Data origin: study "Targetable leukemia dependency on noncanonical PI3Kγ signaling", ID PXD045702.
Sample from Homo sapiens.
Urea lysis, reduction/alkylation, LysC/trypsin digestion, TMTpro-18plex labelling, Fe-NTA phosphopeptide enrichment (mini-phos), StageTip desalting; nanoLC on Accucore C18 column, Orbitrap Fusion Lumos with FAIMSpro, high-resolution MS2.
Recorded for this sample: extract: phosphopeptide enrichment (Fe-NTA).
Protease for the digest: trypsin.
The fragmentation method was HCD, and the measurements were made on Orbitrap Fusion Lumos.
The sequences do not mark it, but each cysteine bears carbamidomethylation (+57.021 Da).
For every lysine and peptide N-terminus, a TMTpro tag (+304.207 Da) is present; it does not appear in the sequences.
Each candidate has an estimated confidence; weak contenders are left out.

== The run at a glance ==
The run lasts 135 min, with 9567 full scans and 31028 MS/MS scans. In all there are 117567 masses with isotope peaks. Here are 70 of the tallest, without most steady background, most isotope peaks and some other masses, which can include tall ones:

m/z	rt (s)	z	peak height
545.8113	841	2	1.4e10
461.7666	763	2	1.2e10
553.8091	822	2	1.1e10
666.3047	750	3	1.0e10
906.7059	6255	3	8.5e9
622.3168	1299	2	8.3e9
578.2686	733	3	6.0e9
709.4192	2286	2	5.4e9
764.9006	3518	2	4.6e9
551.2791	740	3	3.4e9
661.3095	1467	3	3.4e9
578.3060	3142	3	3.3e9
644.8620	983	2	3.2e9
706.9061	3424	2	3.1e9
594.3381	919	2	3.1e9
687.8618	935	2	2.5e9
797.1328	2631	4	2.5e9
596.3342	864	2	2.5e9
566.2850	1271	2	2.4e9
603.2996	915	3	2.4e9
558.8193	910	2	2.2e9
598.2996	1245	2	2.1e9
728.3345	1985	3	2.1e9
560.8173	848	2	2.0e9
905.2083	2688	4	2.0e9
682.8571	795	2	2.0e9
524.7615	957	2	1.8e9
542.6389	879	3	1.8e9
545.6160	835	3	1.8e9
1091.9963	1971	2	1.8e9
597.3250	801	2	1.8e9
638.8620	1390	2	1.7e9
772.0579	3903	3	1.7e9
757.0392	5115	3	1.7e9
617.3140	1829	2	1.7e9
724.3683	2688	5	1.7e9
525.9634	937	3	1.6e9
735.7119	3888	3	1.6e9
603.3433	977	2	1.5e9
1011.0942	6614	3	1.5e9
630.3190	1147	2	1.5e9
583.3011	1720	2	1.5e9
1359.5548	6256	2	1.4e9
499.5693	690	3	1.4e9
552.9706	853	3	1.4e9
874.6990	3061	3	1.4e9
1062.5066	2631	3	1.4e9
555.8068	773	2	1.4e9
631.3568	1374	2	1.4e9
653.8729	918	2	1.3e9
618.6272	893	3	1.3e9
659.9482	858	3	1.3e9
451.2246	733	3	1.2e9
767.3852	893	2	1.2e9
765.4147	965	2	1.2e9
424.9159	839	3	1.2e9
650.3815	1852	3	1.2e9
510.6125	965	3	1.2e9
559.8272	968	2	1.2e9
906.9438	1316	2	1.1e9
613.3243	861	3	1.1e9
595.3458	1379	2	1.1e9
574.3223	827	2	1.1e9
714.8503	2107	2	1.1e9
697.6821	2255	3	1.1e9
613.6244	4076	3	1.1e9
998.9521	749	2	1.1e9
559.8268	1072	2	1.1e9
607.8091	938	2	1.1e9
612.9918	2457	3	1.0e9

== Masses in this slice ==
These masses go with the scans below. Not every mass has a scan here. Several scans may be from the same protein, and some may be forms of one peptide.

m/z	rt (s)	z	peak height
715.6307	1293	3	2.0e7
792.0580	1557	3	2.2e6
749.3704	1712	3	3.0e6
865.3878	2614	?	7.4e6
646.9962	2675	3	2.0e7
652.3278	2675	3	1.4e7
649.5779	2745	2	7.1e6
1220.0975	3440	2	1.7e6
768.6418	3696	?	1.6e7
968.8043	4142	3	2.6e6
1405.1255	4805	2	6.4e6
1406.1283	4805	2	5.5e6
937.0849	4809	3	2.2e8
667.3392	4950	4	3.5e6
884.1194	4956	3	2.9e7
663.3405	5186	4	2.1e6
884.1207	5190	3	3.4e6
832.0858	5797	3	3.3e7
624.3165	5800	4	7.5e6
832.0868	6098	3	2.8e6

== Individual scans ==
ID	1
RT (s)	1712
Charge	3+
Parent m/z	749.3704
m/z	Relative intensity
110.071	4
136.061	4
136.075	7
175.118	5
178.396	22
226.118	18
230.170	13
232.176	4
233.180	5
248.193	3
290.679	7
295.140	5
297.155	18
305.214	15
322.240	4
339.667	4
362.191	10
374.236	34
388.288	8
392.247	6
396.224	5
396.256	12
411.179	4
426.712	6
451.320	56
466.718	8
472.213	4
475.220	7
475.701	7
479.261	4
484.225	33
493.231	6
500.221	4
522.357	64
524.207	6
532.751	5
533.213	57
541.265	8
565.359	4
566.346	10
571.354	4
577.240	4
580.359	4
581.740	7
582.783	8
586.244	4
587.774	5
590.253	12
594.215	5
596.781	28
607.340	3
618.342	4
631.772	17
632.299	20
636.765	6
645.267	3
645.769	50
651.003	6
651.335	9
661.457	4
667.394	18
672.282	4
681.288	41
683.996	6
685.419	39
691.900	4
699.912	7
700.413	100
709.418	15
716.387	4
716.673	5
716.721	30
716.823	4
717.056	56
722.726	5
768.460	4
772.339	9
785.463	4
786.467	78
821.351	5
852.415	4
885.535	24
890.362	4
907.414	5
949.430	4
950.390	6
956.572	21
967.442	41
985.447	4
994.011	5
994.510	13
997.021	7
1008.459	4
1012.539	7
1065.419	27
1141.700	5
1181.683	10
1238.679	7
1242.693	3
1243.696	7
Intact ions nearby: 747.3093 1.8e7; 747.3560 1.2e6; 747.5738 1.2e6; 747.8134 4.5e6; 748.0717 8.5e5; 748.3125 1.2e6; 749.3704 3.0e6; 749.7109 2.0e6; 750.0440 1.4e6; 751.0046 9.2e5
Fragment assignments: 786.467 -> y4; 522.357 -> y2; 533.213 -> b6²⁺; 451.320 -> y1; 645.769 -> b8²⁺; 967.442 -> b6-H3PO4; 681.288 -> b9²⁺; 685.419 -> y3; 484.225 -> b6-H3PO4²⁺; 596.781 -> b8-H3PO4²⁺; 1065.419 -> b6; 885.535 -> y5; 956.572 -> y6; 632.299 -> b9-H3PO4²⁺; 297.155 -> PQA internal; 226.118 -> PQ internal; 305.214 -> whole tag; 362.191 -> b4-H3PO4²⁺; 1181.683 -> y8; 772.339 -> b11-H2O²⁺; 541.265 -> a2; 581.740 -> b7²⁺; 136.075 -> imm. Y; 475.701 -> b5²⁺; 426.712 -> b5-H3PO4²⁺; 636.765 -> b8-H2O²⁺; 950.390 -> b5; 524.207 -> b6-H2O²⁺; 594.215 -> PHDED internal; 532.751 -> b7-H3PO4²⁺; 396.224 -> PQAV internal; 821.351 -> b4; 672.282 -> b9-H2O²⁺; 411.179 -> b4²⁺; 472.213 -> b1; 768.460 -> y4-H2O; 852.415 -> b5-H3PO4; 110.071 -> imm. H
Best hit: S(ph)PHDEDPQAVTYAK (confidence 99%)
Source protein: Leukocyte immunoglobulin-like receptor subfamily B member 4 (LILRB4, Q8NHJ6)

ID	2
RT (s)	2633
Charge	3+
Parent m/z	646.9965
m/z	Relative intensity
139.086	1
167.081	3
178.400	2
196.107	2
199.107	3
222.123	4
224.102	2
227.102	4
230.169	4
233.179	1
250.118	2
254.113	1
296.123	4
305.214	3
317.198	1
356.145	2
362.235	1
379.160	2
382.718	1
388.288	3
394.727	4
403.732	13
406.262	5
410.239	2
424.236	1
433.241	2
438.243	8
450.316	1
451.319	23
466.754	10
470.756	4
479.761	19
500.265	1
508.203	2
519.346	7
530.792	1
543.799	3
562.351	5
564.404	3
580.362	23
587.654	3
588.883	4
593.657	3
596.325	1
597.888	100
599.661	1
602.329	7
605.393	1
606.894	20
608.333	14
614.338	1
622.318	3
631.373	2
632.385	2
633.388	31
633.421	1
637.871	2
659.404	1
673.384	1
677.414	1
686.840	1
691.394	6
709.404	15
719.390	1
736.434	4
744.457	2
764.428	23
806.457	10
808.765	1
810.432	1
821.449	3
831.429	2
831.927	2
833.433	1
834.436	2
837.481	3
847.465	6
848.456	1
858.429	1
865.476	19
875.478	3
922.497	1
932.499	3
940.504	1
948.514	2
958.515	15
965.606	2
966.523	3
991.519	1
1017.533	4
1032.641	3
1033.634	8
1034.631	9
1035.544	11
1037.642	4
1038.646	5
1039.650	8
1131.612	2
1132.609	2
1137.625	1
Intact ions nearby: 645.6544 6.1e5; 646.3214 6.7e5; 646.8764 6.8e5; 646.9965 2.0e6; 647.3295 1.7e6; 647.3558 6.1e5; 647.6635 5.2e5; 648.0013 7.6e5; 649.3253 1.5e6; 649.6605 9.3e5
Fragment assignments: 633.388 -> b3; 580.362 -> y2; 764.428 -> b4; 451.319 -> y1; 865.476 -> b5; 709.404 -> y3; 403.732 -> y4²⁺; 1035.544 -> b7-H3PO4; 806.457 -> y4; 438.243 -> y5-H3PO4²⁺; 519.346 -> b2; 691.394 -> y3-H2O; 847.465 -> b5-H2O; 562.351 -> y2-H2O; 406.262 -> b1; 736.434 -> a4; 394.727 -> y4-H2O²⁺; 875.478 -> y5-H3PO4; 305.214 -> whole tag; 837.481 -> a5; 966.523 -> b6; 948.514 -> b6-H2O; 356.145 -> PEE internal; 605.393 -> a3; 614.338 -> p-H3PO4³⁺; 848.456 -> b5-NH3
Best hit: TLNMTTS(ph)PEEK (confidence 99%)
Source protein: GMP synthase [glutamine-hydrolyzing] (GMPS, P49915)

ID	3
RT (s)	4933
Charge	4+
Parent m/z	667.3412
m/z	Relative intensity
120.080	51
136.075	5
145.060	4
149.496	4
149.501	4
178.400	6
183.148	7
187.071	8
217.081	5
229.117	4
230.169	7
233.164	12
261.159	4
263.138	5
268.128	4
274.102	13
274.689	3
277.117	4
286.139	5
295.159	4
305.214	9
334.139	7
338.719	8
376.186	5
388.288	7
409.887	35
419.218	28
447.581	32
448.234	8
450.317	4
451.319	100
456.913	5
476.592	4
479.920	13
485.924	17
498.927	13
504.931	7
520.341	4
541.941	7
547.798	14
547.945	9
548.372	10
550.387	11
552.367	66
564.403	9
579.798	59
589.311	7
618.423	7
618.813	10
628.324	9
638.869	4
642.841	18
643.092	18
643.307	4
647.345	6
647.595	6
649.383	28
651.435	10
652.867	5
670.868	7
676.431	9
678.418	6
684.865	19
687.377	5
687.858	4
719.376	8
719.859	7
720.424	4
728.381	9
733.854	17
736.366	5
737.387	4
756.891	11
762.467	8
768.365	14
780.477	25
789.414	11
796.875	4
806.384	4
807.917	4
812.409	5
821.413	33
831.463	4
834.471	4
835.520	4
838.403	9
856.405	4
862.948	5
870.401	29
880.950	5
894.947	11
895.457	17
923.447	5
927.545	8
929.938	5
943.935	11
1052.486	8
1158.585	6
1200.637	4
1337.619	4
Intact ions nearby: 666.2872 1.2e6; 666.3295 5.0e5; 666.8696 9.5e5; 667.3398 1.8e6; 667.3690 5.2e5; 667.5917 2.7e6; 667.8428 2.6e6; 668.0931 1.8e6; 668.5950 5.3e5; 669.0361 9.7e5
Fragment assignments: 451.319 -> y1; 552.367 -> y2; 579.798 -> b8-H3PO4²⁺; 120.080 -> imm. F; 821.413 -> b13-H3PO4²⁺; 870.401 -> b13²⁺; 649.383 -> y3-H2O; 780.477 -> y4; 684.865 -> b10-H3PO4²⁺; 643.092 -> p-H3PO4⁴⁺ M+1; 642.841 -> p-H3PO4⁴⁺; 895.457 -> b5; 733.854 -> b10²⁺; 768.365 -> b11-H2O²⁺; 274.102 -> SGE internal; 233.164 -> FL-CO internal; 943.935 -> b14²⁺; 894.947 -> b14-H3PO4²⁺; 756.891 -> b12-H3PO4²⁺; 305.214 -> whole tag; 628.324 -> b9-H3PO4²⁺; 728.381 -> b11-H3PO4²⁺; 762.467 -> y4-H2O; 187.071 -> GE internal; 719.376 -> b3-H2O; 927.545 -> y5; 448.234 -> b5²⁺; 334.139 -> GEF internal; 1158.585 -> b8-H3PO4; 217.081 -> DT internal; 376.186 -> FLD internal; 229.117 -> LD internal; 277.117 -> EF internal; 261.159 -> FL internal; 796.875 -> b12-H2O²⁺; 145.060 -> SG internal; 831.463 -> b5-CH4SO; 1200.637 -> y8; 737.387 -> b3
Best hit: REM(ox)ASPPS(ph)PLSGEFLDTK (confidence 99%)
Source protein: Leukocyte immunoglobulin-like receptor subfamily B member 4 (LILRB4, Q8NHJ6) (or a close relative)

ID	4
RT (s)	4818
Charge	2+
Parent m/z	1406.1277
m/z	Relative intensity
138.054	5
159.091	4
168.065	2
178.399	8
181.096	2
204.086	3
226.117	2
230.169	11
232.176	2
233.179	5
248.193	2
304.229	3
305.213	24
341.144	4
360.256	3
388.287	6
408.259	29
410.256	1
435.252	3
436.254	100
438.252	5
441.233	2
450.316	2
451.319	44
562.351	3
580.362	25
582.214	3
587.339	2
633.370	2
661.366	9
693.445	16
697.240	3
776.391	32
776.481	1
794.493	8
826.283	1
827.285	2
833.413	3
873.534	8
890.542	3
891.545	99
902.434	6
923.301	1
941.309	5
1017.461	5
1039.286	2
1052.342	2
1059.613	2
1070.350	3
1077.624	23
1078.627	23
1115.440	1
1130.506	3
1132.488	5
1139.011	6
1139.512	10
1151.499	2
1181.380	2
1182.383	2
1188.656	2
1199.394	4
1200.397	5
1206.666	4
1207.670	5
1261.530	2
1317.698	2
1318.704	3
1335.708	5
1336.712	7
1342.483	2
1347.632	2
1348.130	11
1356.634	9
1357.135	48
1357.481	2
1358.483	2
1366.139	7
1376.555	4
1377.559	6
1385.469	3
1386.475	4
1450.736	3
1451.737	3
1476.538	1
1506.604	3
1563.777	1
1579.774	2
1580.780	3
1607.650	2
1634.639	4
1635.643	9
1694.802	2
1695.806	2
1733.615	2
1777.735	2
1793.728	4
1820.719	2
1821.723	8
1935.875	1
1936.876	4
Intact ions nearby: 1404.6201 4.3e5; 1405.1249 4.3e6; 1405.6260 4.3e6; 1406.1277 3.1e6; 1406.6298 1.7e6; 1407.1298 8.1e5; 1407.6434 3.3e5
Fragment assignments: 436.254 -> b1; 891.545 -> y5; 451.319 -> y1; 776.391 -> b4; 408.259 -> a1; 580.362 -> y2; 305.213 -> whole tag; 1078.627 -> y6 M+1; 1077.624 -> y6; 693.445 -> y3; 661.366 -> b3; 1635.643 -> b12-H3PO4 M+1; 873.534 -> y5-H2O; 794.493 -> y4; 1821.723 -> b13-H3PO4 M+1; 1336.712 -> y8 M+1; 902.434 -> b6-H3PO4; 1377.559 -> b10-H3PO4 M+1; 1132.488 -> b8-H3PO4; 1207.670 -> y7 M+1; 1017.461 -> b7-H3PO4; 1335.708 -> y8; 1634.639 -> b12-H3PO4; 1936.876 -> y14-H3PO4 M+1; 1376.555 -> b10-H3PO4; 1206.666 -> y7; 341.144 -> PQD internal; 159.091 -> imm. W; 562.351 -> y2-H2O; 1318.704 -> y8-H2O M+1; 833.413 -> b5; 1580.780 -> y10 M+1; 1451.737 -> y9 M+1; 1450.736 -> y9; 1695.806 -> y11 M+1; 226.117 -> PQ internal; 1317.698 -> y8-H2O; 1820.719 -> b13-H3PO4; 1261.530 -> b9-H3PO4; 1579.774 -> y10; 633.370 -> a3; 441.233 -> PTLE internal; 1059.613 -> y6-H2O; 1188.656 -> y7-H2O; 1342.483 -> b9-NH3; 1694.802 -> y11; 1935.875 -> y14-H3PO4; 776.481 -> y4-H2O; 1115.440 -> b7
Best hit: MPQDGS(ph)DDEDEEWPTLEK isolated at M+2 (confidence 99%)
Source protein: Bystin (BYSL, Q13895)

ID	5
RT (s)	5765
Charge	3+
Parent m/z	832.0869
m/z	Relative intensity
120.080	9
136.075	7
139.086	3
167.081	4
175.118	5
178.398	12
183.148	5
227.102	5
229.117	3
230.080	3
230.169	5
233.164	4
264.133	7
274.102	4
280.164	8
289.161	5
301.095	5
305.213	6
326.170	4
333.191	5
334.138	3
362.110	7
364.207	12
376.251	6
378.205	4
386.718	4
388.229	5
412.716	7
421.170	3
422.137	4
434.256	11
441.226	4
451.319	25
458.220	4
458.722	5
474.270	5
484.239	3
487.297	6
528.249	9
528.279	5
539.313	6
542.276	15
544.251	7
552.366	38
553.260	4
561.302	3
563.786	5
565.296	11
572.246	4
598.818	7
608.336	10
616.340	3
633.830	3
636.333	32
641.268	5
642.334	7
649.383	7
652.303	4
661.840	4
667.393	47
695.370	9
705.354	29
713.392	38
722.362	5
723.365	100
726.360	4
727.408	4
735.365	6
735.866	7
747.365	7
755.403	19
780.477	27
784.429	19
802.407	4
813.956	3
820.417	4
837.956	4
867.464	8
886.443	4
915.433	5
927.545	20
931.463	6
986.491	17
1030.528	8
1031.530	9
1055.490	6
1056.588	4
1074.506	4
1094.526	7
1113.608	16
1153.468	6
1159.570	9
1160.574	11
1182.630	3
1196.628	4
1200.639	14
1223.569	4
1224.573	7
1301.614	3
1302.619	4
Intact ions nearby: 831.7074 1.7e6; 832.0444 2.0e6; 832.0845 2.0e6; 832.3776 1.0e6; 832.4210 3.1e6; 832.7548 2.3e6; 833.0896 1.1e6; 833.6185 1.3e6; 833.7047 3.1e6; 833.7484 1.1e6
Against scan 3, the neutral mass is about 172.10 Da lighter. Shared peaks include scan 3's y1, y2, y4, y5 and y8. Moved by the same mass: scan 3's b3 to 565.296 (b2 here), b5 to 723.365 (b4 here).
Fragment assignments: 723.365 -> b4; 667.393 -> y3; 552.366 -> y2; 636.333 -> b3; 705.354 -> b4-H2O; 780.477 -> y4; 451.319 -> y1; 927.545 -> y5; 986.491 -> b7-H3PO4; 1113.608 -> y7; 1200.639 -> y8; 565.296 -> b2; 434.256 -> b1; 608.336 -> a3; 120.080 -> imm. F; 695.370 -> a4; 362.110 -> PPS(ph) internal; 649.383 -> y3-H2O; 305.213 -> whole tag; 274.102 -> SGE internal; 1056.588 -> y6; 886.443 -> y13²⁺; 1196.628 -> b9-H3PO4; 802.407 -> b5-H2O; 572.246 -> PPS(ph)PL internal; 820.417 -> b5; 229.117 -> LD internal; 484.239 -> PLSGE internal; 1182.630 -> y8-H2O; 421.170 -> SGEF internal; 334.138 -> GEF internal
Best hit: EMASPPS(ph)PLSGEFLDTK (confidence 99%)
Source protein: Leukocyte immunoglobulin-like receptor subfamily B member 4 (LILRB4, Q8NHJ6) (or a close relative)

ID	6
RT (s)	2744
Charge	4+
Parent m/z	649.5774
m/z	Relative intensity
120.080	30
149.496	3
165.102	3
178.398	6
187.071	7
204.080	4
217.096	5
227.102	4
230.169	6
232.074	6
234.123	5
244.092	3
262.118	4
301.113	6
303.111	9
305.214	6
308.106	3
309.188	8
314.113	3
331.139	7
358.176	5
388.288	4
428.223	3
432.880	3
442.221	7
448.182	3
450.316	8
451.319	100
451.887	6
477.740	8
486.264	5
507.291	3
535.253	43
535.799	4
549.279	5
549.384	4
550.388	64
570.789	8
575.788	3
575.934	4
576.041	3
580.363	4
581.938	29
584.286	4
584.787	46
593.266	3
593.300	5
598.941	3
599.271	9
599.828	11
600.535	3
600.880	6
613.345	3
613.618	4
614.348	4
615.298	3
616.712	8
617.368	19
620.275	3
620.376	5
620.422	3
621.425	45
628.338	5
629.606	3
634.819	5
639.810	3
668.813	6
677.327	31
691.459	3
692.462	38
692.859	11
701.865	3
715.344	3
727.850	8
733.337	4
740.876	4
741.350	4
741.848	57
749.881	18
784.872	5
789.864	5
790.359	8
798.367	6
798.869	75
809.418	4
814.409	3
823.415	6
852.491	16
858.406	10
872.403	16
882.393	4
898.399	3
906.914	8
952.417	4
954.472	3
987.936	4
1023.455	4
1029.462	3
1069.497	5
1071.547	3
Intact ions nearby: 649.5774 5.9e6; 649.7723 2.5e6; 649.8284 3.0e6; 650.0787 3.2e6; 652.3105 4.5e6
Fragment assignments: 451.319 -> y1; 798.869 -> b12²⁺; 550.388 -> y2; 741.848 -> b11²⁺; 584.787 -> b8²⁺; 621.425 -> y3; 535.253 -> b7²⁺; 692.462 -> y4; 677.327 -> b10²⁺; 120.080 -> imm. F; 617.368 -> b3-H3PO4; 749.881 -> b12-H3PO4²⁺; 872.403 -> b13²⁺; 852.491 -> y5; 692.859 -> b11-H3PO4²⁺; 599.828 -> b9-H3PO4²⁺; 303.111 -> CAA internal; 309.188 -> b3-H3PO4²⁺; 477.740 -> b6²⁺; 790.359 -> b12-NH3²⁺; 187.071 -> AD internal; 442.221 -> b5²⁺; 823.415 -> b13-H3PO4²⁺; 668.813 -> b10-NH3²⁺; 232.074 -> CA internal; 301.113 -> GEN internal; 305.214 -> whole tag; 628.338 -> b10-H3PO4²⁺; 1069.497 -> b7; 486.264 -> b7-H3PO4²⁺; 789.864 -> b12-H2O²⁺; 234.123 -> NF-CO internal; 358.176 -> b3²⁺; 987.936 -> b15²⁺; 535.799 -> b8-H3PO4²⁺; 952.417 -> b14²⁺; 204.080 -> CA-CO internal; 733.337 -> b11-NH3²⁺; 1023.455 -> b16²⁺; 262.118 -> NF internal; 954.472 -> b6; 639.810 -> b9-H2O²⁺; 448.182 -> GENF internal; 244.092 -> EN internal; 715.344 -> b3; 308.106 -> FC internal
Best hit: RSS(ph)PAADVQGENFCAAVK (confidence 80%); or RS(ph)SPAADVQGENFCAAVK (confidence 20%)
The site of the modification is ambiguous.
Source protein: Leukocyte immunoglobulin-like receptor subfamily B member 4 (LILRB4, Q8NHJ6)

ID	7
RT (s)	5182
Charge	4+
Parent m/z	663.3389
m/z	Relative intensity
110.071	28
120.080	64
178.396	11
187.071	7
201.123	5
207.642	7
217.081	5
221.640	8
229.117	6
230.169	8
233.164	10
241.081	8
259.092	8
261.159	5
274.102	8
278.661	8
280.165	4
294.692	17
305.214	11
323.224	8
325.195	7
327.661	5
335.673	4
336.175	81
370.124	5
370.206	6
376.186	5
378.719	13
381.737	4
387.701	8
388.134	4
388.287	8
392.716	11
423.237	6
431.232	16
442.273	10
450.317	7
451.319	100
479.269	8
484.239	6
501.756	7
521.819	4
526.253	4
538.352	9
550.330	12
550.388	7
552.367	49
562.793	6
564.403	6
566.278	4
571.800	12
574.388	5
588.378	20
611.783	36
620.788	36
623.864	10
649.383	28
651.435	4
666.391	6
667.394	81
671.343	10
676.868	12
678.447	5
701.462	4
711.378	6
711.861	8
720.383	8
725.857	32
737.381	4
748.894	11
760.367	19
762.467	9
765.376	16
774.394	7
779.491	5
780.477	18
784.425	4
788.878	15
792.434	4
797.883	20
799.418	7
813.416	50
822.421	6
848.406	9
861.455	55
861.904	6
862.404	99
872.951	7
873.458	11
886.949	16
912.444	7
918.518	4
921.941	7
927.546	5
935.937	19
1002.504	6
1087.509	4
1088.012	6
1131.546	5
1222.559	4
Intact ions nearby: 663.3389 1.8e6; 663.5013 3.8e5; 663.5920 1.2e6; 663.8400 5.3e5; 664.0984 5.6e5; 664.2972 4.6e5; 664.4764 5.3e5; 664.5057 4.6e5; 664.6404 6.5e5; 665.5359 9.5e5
Against scan 3, this peptide measures about 16.01 Da lighter. The peaks in common include scan 3's y1, y2, y4 and y5. Shifted by that mass, divided by the ion's charge: that scan's b10²⁺ to 725.857, b13²⁺ to 862.404, b14²⁺ to 935.937.
Fragment assignments: 451.319 -> y1; 862.404 -> b13²⁺; 667.394 -> y3; 120.080 -> imm. F; 861.455 -> b5-H3PO4; 813.416 -> b13-H3PO4²⁺; 552.367 -> y2; 611.783 -> b8-H2O²⁺; 620.788 -> b8²⁺; 725.857 -> b10²⁺; 649.383 -> y3-H2O; 797.883 -> b12²⁺; 760.367 -> b11-H2O²⁺; 935.937 -> b14²⁺; 780.477 -> y4; 886.949 -> b14-H3PO4²⁺; 431.232 -> b5-H3PO4²⁺; 788.878 -> b12-H2O²⁺; 571.800 -> b8-H3PO4²⁺; 676.868 -> b10-H3PO4²⁺; 748.894 -> b12-H3PO4²⁺; 305.214 -> whole tag; 233.164 -> FL-CO internal; 762.467 -> y4-H2O; 274.102 -> SGE internal; 720.383 -> b11-H3PO4²⁺; 325.195 -> y3-H2O²⁺; 187.071 -> GE internal; 229.117 -> LD internal; 484.239 -> PLSGE internal; 201.123 -> LS internal; 217.081 -> DT internal; 927.546 -> y5; 376.186 -> FLD internal; 261.159 -> FL internal; 792.434 -> b4; 1222.559 -> b8-H2O; 381.737 -> y4-H2O²⁺
Best hit: REMAS(ph)PPSPLSGEFLDTK (confidence 99%)
Source protein: Leukocyte immunoglobulin-like receptor subfamily B member 4 (LILRB4, Q8NHJ6) (or a close relative)

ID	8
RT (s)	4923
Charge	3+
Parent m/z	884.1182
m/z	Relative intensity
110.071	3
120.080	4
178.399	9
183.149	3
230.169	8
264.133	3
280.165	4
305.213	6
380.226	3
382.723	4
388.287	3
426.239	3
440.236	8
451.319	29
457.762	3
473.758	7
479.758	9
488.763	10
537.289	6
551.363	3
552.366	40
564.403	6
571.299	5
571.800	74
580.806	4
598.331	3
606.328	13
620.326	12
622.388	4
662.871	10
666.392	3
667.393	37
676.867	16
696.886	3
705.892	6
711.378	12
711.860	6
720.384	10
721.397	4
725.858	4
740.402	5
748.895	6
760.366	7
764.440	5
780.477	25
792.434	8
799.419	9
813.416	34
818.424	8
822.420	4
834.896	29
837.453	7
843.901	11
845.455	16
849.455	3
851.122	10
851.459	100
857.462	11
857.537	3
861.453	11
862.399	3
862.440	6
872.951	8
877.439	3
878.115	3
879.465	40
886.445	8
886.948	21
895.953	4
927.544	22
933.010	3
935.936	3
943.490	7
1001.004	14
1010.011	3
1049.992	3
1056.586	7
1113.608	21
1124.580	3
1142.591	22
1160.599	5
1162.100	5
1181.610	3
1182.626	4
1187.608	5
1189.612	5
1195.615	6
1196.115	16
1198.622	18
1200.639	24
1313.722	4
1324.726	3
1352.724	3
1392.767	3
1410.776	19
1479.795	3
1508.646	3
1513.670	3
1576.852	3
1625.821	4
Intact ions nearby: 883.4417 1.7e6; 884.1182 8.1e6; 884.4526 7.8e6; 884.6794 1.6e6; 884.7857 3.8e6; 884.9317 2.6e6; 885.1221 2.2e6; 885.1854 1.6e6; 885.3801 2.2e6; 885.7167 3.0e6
Same neutral mass as scan 7, at another charge, but 4 min earlier. A modification may sit on another residue here, which would move the fragments between the two sites. Shared peaks include that scan's b10²⁺, b13²⁺, b14²⁺, y1, y2, y3, y4 and y5.
Fragment assignments: 851.459 -> p-H3PO4³⁺; 571.800 -> b8-H3PO4²⁺; 552.366 -> y2; 879.465 -> b5; 667.393 -> y3; 813.416 -> b13-H3PO4²⁺; 451.319 -> y1; 780.477 -> y4; 1200.639 -> y8; 927.544 -> y5; 1142.591 -> b8-H3PO4; 886.948 -> b14-H3PO4²⁺; 1113.608 -> y7; 1410.776 -> y10; 676.867 -> b10-H3PO4²⁺; 1001.004 -> b16-H3PO4²⁺; 620.326 -> b9-H3PO4²⁺; 861.453 -> b5-H2O; 720.384 -> b11-H3PO4²⁺; 488.763 -> b6²⁺; 479.758 -> b6-H2O²⁺; 792.434 -> b4; 886.445 -> y13²⁺; 440.236 -> b5²⁺; 943.490 -> b15-H3PO4²⁺; 837.453 -> y13-H3PO4²⁺; 1056.586 -> y6; 760.366 -> b11-H2O²⁺; 305.213 -> whole tag; 705.892 -> y10²⁺; 748.895 -> b12-H3PO4²⁺; 537.289 -> b7²⁺; 862.440 -> b5-NH3; 740.402 -> y11-H3PO4²⁺; 764.440 -> a4; 1182.626 -> y8-H2O; 1313.722 -> y9; 725.858 -> b10²⁺; 1625.821 -> b13-H3PO4; 721.397 -> b3; 120.080 -> imm. F; 1049.992 -> b16²⁺; 935.936 -> b14²⁺; 862.399 -> b13²⁺; 877.439 -> y13-H2O²⁺; 878.115 -> p-H2O³⁺; 1479.795 -> y11-H3PO4; 1392.767 -> y10-H2O; 1576.852 -> y12-H3PO4; 1352.724 -> b10-H3PO4; 696.886 -> y10-H2O²⁺
Best hit: REMASPPS(ph)PLSGEFLDTK (confidence 99%)
Source protein: Leukocyte immunoglobulin-like receptor subfamily B member 4 (LILRB4, Q8NHJ6) (or a close relative)

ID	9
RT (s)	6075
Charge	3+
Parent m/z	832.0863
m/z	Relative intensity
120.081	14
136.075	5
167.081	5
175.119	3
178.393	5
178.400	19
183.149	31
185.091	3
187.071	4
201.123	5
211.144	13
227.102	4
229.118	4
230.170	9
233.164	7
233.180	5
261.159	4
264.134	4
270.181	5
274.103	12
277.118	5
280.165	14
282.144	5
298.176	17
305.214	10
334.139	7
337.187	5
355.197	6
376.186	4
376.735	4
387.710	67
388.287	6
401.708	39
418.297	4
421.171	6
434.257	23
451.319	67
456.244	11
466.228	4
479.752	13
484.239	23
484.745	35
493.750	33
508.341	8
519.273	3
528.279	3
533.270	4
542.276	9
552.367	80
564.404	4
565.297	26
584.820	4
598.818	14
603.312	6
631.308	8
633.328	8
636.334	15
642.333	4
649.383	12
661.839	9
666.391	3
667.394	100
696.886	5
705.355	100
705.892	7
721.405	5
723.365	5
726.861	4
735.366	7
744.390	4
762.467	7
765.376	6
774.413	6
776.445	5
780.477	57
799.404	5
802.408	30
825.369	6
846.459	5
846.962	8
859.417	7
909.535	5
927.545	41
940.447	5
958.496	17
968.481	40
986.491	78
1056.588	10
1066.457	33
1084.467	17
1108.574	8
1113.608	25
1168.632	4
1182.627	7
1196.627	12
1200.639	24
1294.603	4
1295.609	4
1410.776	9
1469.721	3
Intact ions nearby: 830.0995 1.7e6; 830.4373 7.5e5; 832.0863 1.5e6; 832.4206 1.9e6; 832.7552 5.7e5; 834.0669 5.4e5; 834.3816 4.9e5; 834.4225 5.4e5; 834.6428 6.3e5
The same precursor as scan 5, but 5 min later. A modification may sit on another residue here, which would move the fragments between the two sites. Shared peaks include that scan's y1, y2, y3, y4, y5, y6, y7 and y8.
Fragment assignments: 667.394 -> y3; 705.355 -> b4-H3PO4; 552.367 -> y2; 986.491 -> b7-H3PO4; 451.319 -> y1; 780.477 -> y4; 927.545 -> y5; 1066.457 -> b7-H2O; 183.149 -> PL-CO internal; 802.408 -> b5-H3PO4; 565.297 -> b2; 1113.608 -> y7; 1200.639 -> y8; 434.257 -> b1; 484.239 -> PLSGE internal; 298.176 -> SPL internal; 1084.467 -> b7; 636.334 -> b3; 120.081 -> imm. F; 280.165 -> SPL-H2O internal; 211.144 -> PL internal; 649.383 -> y3-H2O; 1196.627 -> b9-H3PO4; 274.103 -> SGE internal; 1056.588 -> y6; 305.214 -> whole tag; 1410.776 -> y10; 631.308 -> PLSGEF internal; 846.962 -> y13²⁺ M+1; 233.164 -> FL-CO internal; 705.892 -> y10²⁺; 762.467 -> y4-H2O; 334.139 -> GEF internal; 1182.627 -> y8-H2O; 421.171 -> SGEF internal; 355.197 -> PLSG internal; 846.459 -> y13²⁺; 696.886 -> y10-H2O²⁺; 282.144 -> PPS internal; 201.123 -> LS internal; 167.081 -> PS-H2O internal; 277.118 -> EF internal; 909.535 -> y5-H2O; 264.134 -> PPS-H2O internal; 229.118 -> LD internal; 261.159 -> FL internal; 376.186 -> FLD internal; 1295.609 -> b9 M+1; 187.071 -> GE internal; 1294.603 -> b9; 1469.721 -> b12-H3PO4; 185.091 -> PS internal
Best hit: EMAS(ph)PPSPLSGEFLDTK (confidence 99%)
Source protein: Leukocyte immunoglobulin-like receptor subfamily B member 4 (LILRB4, Q8NHJ6) (or a close relative)

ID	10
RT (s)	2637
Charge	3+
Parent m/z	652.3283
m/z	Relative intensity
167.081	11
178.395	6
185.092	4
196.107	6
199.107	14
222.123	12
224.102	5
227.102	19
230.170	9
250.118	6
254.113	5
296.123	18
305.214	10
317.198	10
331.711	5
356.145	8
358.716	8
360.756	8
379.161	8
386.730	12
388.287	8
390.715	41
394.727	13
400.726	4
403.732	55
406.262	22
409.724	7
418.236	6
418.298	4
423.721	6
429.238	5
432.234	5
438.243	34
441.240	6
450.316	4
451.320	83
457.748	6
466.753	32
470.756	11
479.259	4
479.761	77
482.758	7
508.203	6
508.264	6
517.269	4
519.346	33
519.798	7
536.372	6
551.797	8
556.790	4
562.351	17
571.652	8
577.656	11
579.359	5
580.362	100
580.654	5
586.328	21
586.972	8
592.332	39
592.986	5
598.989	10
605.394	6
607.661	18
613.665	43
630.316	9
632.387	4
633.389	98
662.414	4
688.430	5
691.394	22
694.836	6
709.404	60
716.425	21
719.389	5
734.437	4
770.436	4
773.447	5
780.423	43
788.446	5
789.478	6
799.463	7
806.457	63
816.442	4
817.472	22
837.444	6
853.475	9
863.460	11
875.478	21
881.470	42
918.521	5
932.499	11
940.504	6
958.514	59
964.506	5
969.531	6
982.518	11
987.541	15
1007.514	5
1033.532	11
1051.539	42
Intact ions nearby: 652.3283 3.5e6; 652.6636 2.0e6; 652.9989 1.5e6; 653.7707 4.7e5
Against scan 2, this peptide measures about 16.00 Da heavier. Recurring here: that scan's b1, b2, b3, y1, y2, y3, y4 and y4²⁺. Shifted by that mass: scan 2's b4 to 780.423, b5 to 881.470, b6 to 982.518.
Fragment assignments: 580.362 -> y2; 633.389 -> b3; 451.320 -> y1; 806.457 -> y4; 709.404 -> y3; 403.732 -> y4²⁺; 780.423 -> b4; 881.470 -> b5; 1051.539 -> b7-H3PO4; 438.243 -> y5-H3PO4²⁺; 519.346 -> b2; 406.262 -> b1; 691.394 -> y3-H2O; 817.472 -> b5-CH4SO; 716.425 -> b4-CH4SO; 875.478 -> y5-H3PO4; 227.102 -> PE internal; 562.351 -> y2-H2O; 199.107 -> PE-CO internal; 394.727 -> y4-H2O²⁺; 863.460 -> b5-H2O; 982.518 -> b6; 305.214 -> whole tag; 853.475 -> a5; 356.145 -> PEE internal; 605.394 -> a3; 918.521 -> b6-CH4SO; 788.446 -> y4-H2O; 964.506 -> b6-H2O
Best hit: TLNM(ox)TTS(ph)PEEK (confidence 99%)
Source protein: GMP synthase [glutamine-hydrolyzing] (GMPS, P49915)

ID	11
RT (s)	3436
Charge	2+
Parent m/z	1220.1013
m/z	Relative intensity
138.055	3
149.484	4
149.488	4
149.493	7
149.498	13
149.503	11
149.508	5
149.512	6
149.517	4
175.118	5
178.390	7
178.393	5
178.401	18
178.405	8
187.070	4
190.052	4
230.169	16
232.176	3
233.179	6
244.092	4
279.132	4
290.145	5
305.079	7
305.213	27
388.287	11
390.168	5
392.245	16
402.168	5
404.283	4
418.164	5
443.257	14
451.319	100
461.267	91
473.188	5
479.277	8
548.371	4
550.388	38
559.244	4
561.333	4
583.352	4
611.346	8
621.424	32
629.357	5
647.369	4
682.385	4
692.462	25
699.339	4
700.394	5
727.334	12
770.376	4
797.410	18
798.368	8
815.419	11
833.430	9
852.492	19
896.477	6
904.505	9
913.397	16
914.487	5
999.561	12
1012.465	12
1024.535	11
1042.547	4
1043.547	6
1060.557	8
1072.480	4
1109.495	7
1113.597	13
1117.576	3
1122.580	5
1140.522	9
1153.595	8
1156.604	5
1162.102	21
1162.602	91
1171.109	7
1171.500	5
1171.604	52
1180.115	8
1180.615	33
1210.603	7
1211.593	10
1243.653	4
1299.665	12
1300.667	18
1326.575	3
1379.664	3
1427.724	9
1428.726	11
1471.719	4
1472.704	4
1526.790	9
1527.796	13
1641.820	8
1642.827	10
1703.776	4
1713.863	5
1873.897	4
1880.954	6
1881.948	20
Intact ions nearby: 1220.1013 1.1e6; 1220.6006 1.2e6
Fragment assignments: 451.319 -> y1; 461.267 -> b2-H3PO4; 550.388 -> y2; 621.424 -> y3; 305.213 -> whole tag; 692.462 -> y4; 852.492 -> y5; 1300.667 -> y9 M+1; 913.397 -> b6; 392.245 -> b1; 1113.597 -> y7; 1527.796 -> y11 M+1; 1299.665 -> y9; 1012.465 -> b7; 727.334 -> b4; 999.561 -> y6; 815.419 -> b6-H3PO4; 1428.726 -> y10 M+1; 1642.827 -> y12 M+1; 1211.593 -> p-NH3²⁺; 1140.522 -> b8; 1526.790 -> y11; 1427.724 -> y10; 1641.820 -> y12; 798.368 -> b5; 1171.109 -> p-H3PO4²⁺; 1880.954 -> y15; 629.357 -> b4-H3PO4; 914.487 -> b7-H3PO4; 700.394 -> b5-H3PO4; 770.376 -> a5; 699.339 -> a4; 1042.547 -> b8-H3PO4; 559.244 -> b2; 187.070 -> AD internal; 244.092 -> EN internal
Best hit: SS(ph)PAADVQGENFCAAVK (confidence 99%)
Source protein: Leukocyte immunoglobulin-like receptor subfamily B member 4 (LILRB4, Q8NHJ6)

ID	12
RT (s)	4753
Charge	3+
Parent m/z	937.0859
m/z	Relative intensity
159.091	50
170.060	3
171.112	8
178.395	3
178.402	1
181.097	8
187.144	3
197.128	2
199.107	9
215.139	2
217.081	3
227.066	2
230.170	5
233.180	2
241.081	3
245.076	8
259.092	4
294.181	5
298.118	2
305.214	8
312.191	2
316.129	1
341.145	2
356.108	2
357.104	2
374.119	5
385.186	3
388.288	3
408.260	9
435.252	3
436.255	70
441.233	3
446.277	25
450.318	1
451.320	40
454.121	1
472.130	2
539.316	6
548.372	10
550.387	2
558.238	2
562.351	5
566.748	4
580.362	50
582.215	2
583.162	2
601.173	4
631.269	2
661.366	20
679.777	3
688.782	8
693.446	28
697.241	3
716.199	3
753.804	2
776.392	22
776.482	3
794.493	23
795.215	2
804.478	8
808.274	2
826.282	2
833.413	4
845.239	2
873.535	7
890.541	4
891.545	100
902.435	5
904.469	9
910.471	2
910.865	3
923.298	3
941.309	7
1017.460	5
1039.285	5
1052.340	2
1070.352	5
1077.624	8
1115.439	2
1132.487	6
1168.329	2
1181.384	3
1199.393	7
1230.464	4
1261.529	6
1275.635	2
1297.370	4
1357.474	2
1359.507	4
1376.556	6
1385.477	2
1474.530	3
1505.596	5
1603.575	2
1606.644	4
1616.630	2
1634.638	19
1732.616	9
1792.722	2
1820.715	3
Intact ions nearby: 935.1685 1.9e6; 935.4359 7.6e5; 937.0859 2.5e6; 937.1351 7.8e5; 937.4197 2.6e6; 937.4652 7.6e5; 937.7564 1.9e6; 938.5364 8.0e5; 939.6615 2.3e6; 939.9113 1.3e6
Fragment assignments: 891.545 -> y5; 436.255 -> b1; 159.091 -> imm. W; 580.362 -> y2; 451.320 -> y1; 693.446 -> y3; 446.277 -> y5²⁺; 794.493 -> y4; 776.392 -> b4; 661.366 -> b3; 1634.638 -> b12-H3PO4; 1732.616 -> b12; 408.260 -> a1; 199.107 -> PT internal; 181.097 -> PT-H2O internal; 171.112 -> PT-CO internal; 1077.624 -> y6; 305.214 -> whole tag; 245.076 -> DE internal; 873.535 -> y5-H2O; 539.316 -> y6²⁺; 1261.529 -> b9-H3PO4; 1132.487 -> b8-H3PO4; 1376.556 -> b10-H3PO4; 562.351 -> y2-H2O; 1017.460 -> b7-H3PO4; 294.181 -> PTL-H2O internal; 902.435 -> b6-H3PO4; 1505.596 -> b11-H3PO4; 374.119 -> EDE internal; 1359.507 -> b9; 833.413 -> b5; 259.092 -> EE internal; 1230.464 -> b8; 1820.715 -> b13-H3PO4; 241.081 -> EE-H2O internal; 187.144 -> TL-CO internal; 1474.530 -> b10; 776.482 -> y4-H2O; 217.081 -> DE-CO internal; 385.186 -> WPT internal; 441.233 -> PTLE internal; 1603.575 -> b11; 356.108 -> EDE-H2O internal; 215.139 -> TL internal; 1115.439 -> b7; 298.118 -> EW-H2O internal; 312.191 -> PTL internal; 341.145 -> PQD internal; 197.128 -> TL-H2O internal; 227.066 -> DE-H2O internal; 316.129 -> EW internal
Best hit: MPQDGS(ph)DDEDEEWPTLEK (confidence 99%)
Source protein: Bystin (BYSL, Q13895)

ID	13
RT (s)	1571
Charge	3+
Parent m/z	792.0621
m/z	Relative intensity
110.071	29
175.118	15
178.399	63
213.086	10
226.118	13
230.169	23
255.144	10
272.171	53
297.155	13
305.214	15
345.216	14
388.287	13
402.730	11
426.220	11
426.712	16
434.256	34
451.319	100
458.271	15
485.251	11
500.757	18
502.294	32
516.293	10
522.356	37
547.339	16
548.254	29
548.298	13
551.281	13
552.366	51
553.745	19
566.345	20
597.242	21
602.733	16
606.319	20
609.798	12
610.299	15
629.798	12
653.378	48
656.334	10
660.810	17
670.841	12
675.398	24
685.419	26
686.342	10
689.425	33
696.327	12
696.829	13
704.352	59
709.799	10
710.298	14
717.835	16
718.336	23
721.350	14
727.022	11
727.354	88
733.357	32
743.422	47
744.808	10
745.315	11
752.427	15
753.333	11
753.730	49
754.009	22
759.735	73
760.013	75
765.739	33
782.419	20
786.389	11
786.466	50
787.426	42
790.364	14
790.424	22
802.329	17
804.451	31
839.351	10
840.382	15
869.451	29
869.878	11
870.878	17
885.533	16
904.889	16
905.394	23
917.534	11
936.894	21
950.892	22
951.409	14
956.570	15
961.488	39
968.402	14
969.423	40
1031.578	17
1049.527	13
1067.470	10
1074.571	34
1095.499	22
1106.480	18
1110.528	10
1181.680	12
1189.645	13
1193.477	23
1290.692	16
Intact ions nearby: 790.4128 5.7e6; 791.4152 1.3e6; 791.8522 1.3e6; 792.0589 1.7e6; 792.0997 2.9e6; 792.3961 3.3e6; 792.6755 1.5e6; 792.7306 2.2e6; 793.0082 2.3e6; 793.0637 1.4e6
Compared with scan 1, the neutral mass is about 128.08 Da heavier. Recurring here: that scan's y1, y2, y3, y4, y5, y6 and y8. Shifted by that mass, divided by the ion's charge: that scan's b6 to 1193.477 (b7 here), b6²⁺ to 597.242 (b7²⁺ here), b8²⁺ to 709.799 (b9²⁺ here), b9²⁺ to 745.315 (b10²⁺ here).
Fragment assignments: 451.319 -> y1; 786.466 -> y4; 522.356 -> y2; 502.294 -> b2-H3PO4; 110.071 -> imm. H; 548.254 -> b7-H3PO4²⁺; 685.419 -> y3; 1193.477 -> b7; 1095.499 -> b7-H3PO4; 597.242 -> b7²⁺; 660.810 -> b9-H3PO4²⁺; 885.533 -> y5; 305.214 -> whole tag; 956.570 -> y6; 710.298 -> b9²⁺ M+1; 696.829 -> b10-H3PO4²⁺ M+1; 297.155 -> PQA internal; 1181.680 -> y8; 696.327 -> b10-H3PO4²⁺; 426.220 -> b5-H3PO4²⁺; 745.315 -> b10²⁺; 709.799 -> b9²⁺
Best hit: QS(ph)PHDEDPQAVTYAK (confidence 90%)
Source protein: Leukocyte immunoglobulin-like receptor subfamily B member 4 (LILRB4, Q8NHJ6)

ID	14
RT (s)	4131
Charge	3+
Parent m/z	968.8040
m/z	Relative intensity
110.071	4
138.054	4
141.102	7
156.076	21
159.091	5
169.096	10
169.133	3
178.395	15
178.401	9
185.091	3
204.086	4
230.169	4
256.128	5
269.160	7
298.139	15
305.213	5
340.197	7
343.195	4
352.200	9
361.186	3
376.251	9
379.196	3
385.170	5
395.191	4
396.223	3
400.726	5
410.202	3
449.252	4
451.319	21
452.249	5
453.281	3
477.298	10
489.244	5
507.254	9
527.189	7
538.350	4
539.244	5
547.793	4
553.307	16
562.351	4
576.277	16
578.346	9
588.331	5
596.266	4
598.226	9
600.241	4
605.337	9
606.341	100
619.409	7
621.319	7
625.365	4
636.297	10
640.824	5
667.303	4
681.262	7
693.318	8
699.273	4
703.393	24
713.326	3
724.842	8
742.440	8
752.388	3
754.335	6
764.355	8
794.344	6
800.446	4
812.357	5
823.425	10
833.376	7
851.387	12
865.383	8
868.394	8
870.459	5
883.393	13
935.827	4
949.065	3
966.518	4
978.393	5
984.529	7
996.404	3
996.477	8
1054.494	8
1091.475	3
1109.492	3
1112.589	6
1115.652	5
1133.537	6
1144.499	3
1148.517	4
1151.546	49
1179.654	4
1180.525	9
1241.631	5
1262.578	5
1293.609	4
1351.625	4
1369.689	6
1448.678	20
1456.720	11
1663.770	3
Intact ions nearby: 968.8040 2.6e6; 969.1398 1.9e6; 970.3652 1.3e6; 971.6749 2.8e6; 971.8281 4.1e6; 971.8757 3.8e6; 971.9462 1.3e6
Fragment assignments: 606.341 -> b3; 1151.546 -> y10; 703.393 -> b4; 156.076 -> y1; 1448.678 -> y13; 576.277 -> y10²⁺; 298.139 -> PAE internal; 1456.720 -> b12; 636.297 -> PPPSQE internal; 169.096 -> PA internal; 477.298 -> b2; 578.346 -> a3; 598.226 -> PSVY(ph)A internal; 376.251 -> b1; 507.254 -> PPPSQ internal; 724.842 -> y13²⁺; 1054.494 -> y9; 868.394 -> y7; 527.189 -> PSVY(ph) internal; 269.160 -> y2; 984.529 -> b7; 340.197 -> y3; 141.102 -> PA-CO internal; 1369.689 -> b11; 1133.537 -> y10-H2O; 1112.589 -> b8; 1241.631 -> b9; 1262.578 -> y11-H2O; 385.170 -> SPAE internal; 305.213 -> whole tag; 539.244 -> PPSQE internal; 256.128 -> ASP internal; 588.331 -> b3-H2O; 1351.625 -> y12; 625.365 -> y6; 596.266 -> PPSQEG internal; 800.446 -> b5; 110.071 -> imm. H; 699.273 -> PSVY(ph)AT internal; 966.518 -> b7-H2O; 395.191 -> PAEP internal; 1663.770 -> y16; 453.281 -> y4; 185.091 -> PS internal; 379.196 -> PPPS internal; 410.202 -> PPSQ internal
Best hit: ATEPPPSQEGASPAEPSVY(ph)ATLAIH (confidence 99%)
Source protein: Leukocyte immunoglobulin-like receptor subfamily B member 4 (LILRB4, Q8NHJ6)

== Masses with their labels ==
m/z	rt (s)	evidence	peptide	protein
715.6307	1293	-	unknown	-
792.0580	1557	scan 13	QS(ph)PHDEDPQAVTYAK	LILRB4
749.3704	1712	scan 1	S(ph)PHDEDPQAVTYAK	LILRB4
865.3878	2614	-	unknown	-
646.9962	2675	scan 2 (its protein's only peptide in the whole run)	TLNMTTS(ph)PEEK	GMPS (rests on one peptide)
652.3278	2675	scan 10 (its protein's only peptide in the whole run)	TLNM(ox)TTS(ph)PEEK	GMPS (rests on one peptide)
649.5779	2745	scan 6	RSS(ph)PAADVQGENFCAAVK (site uncertain)	LILRB4
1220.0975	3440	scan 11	SS(ph)PAADVQGENFCAAVK	LILRB4
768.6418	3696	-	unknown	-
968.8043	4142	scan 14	ATEPPPSQEGASPAEPSVY(ph)ATLAIH	LILRB4
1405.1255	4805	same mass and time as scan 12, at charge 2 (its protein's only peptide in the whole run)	MPQDGS(ph)DDEDEEWPTLEK	BYSL (rests on one peptide)
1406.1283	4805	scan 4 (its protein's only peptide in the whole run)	MPQDGS(ph)DDEDEEWPTLEK isolated at M+2	BYSL (rests on one peptide)
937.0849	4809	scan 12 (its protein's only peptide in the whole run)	MPQDGS(ph)DDEDEEWPTLEK	BYSL (rests on one peptide)
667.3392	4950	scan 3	REM(ox)ASPPS(ph)PLSGEFLDTK	LILRB4 (or a close relative)
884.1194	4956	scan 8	REMASPPS(ph)PLSGEFLDTK	LILRB4 (or a close relative)
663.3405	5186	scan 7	REMAS(ph)PPSPLSGEFLDTK	LILRB4 (or a close relative)
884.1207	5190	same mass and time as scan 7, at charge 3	REMAS(ph)PPSPLSGEFLDTK	LILRB4 (or a close relative)
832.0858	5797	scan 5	EMASPPS(ph)PLSGEFLDTK	LILRB4 (or a close relative)
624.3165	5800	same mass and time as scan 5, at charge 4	EMASPPS(ph)PLSGEFLDTK	LILRB4 (or a close relative)
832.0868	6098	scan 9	EMAS(ph)PPSPLSGEFLDTK	LILRB4 (or a close relative)

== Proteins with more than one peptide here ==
- Scans 1, 3, 5, 6, 7, 8, 9, 11, 13 and 14: 7 peptides of Leukocyte immunoglobulin-like receptor subfamily B member 4 (LILRB4, Q8NHJ6). These scans cover residues 317-334, 348-362, 370-387 and 424-448 of its 448 residues. 2 of the peptides could also come from a close relative.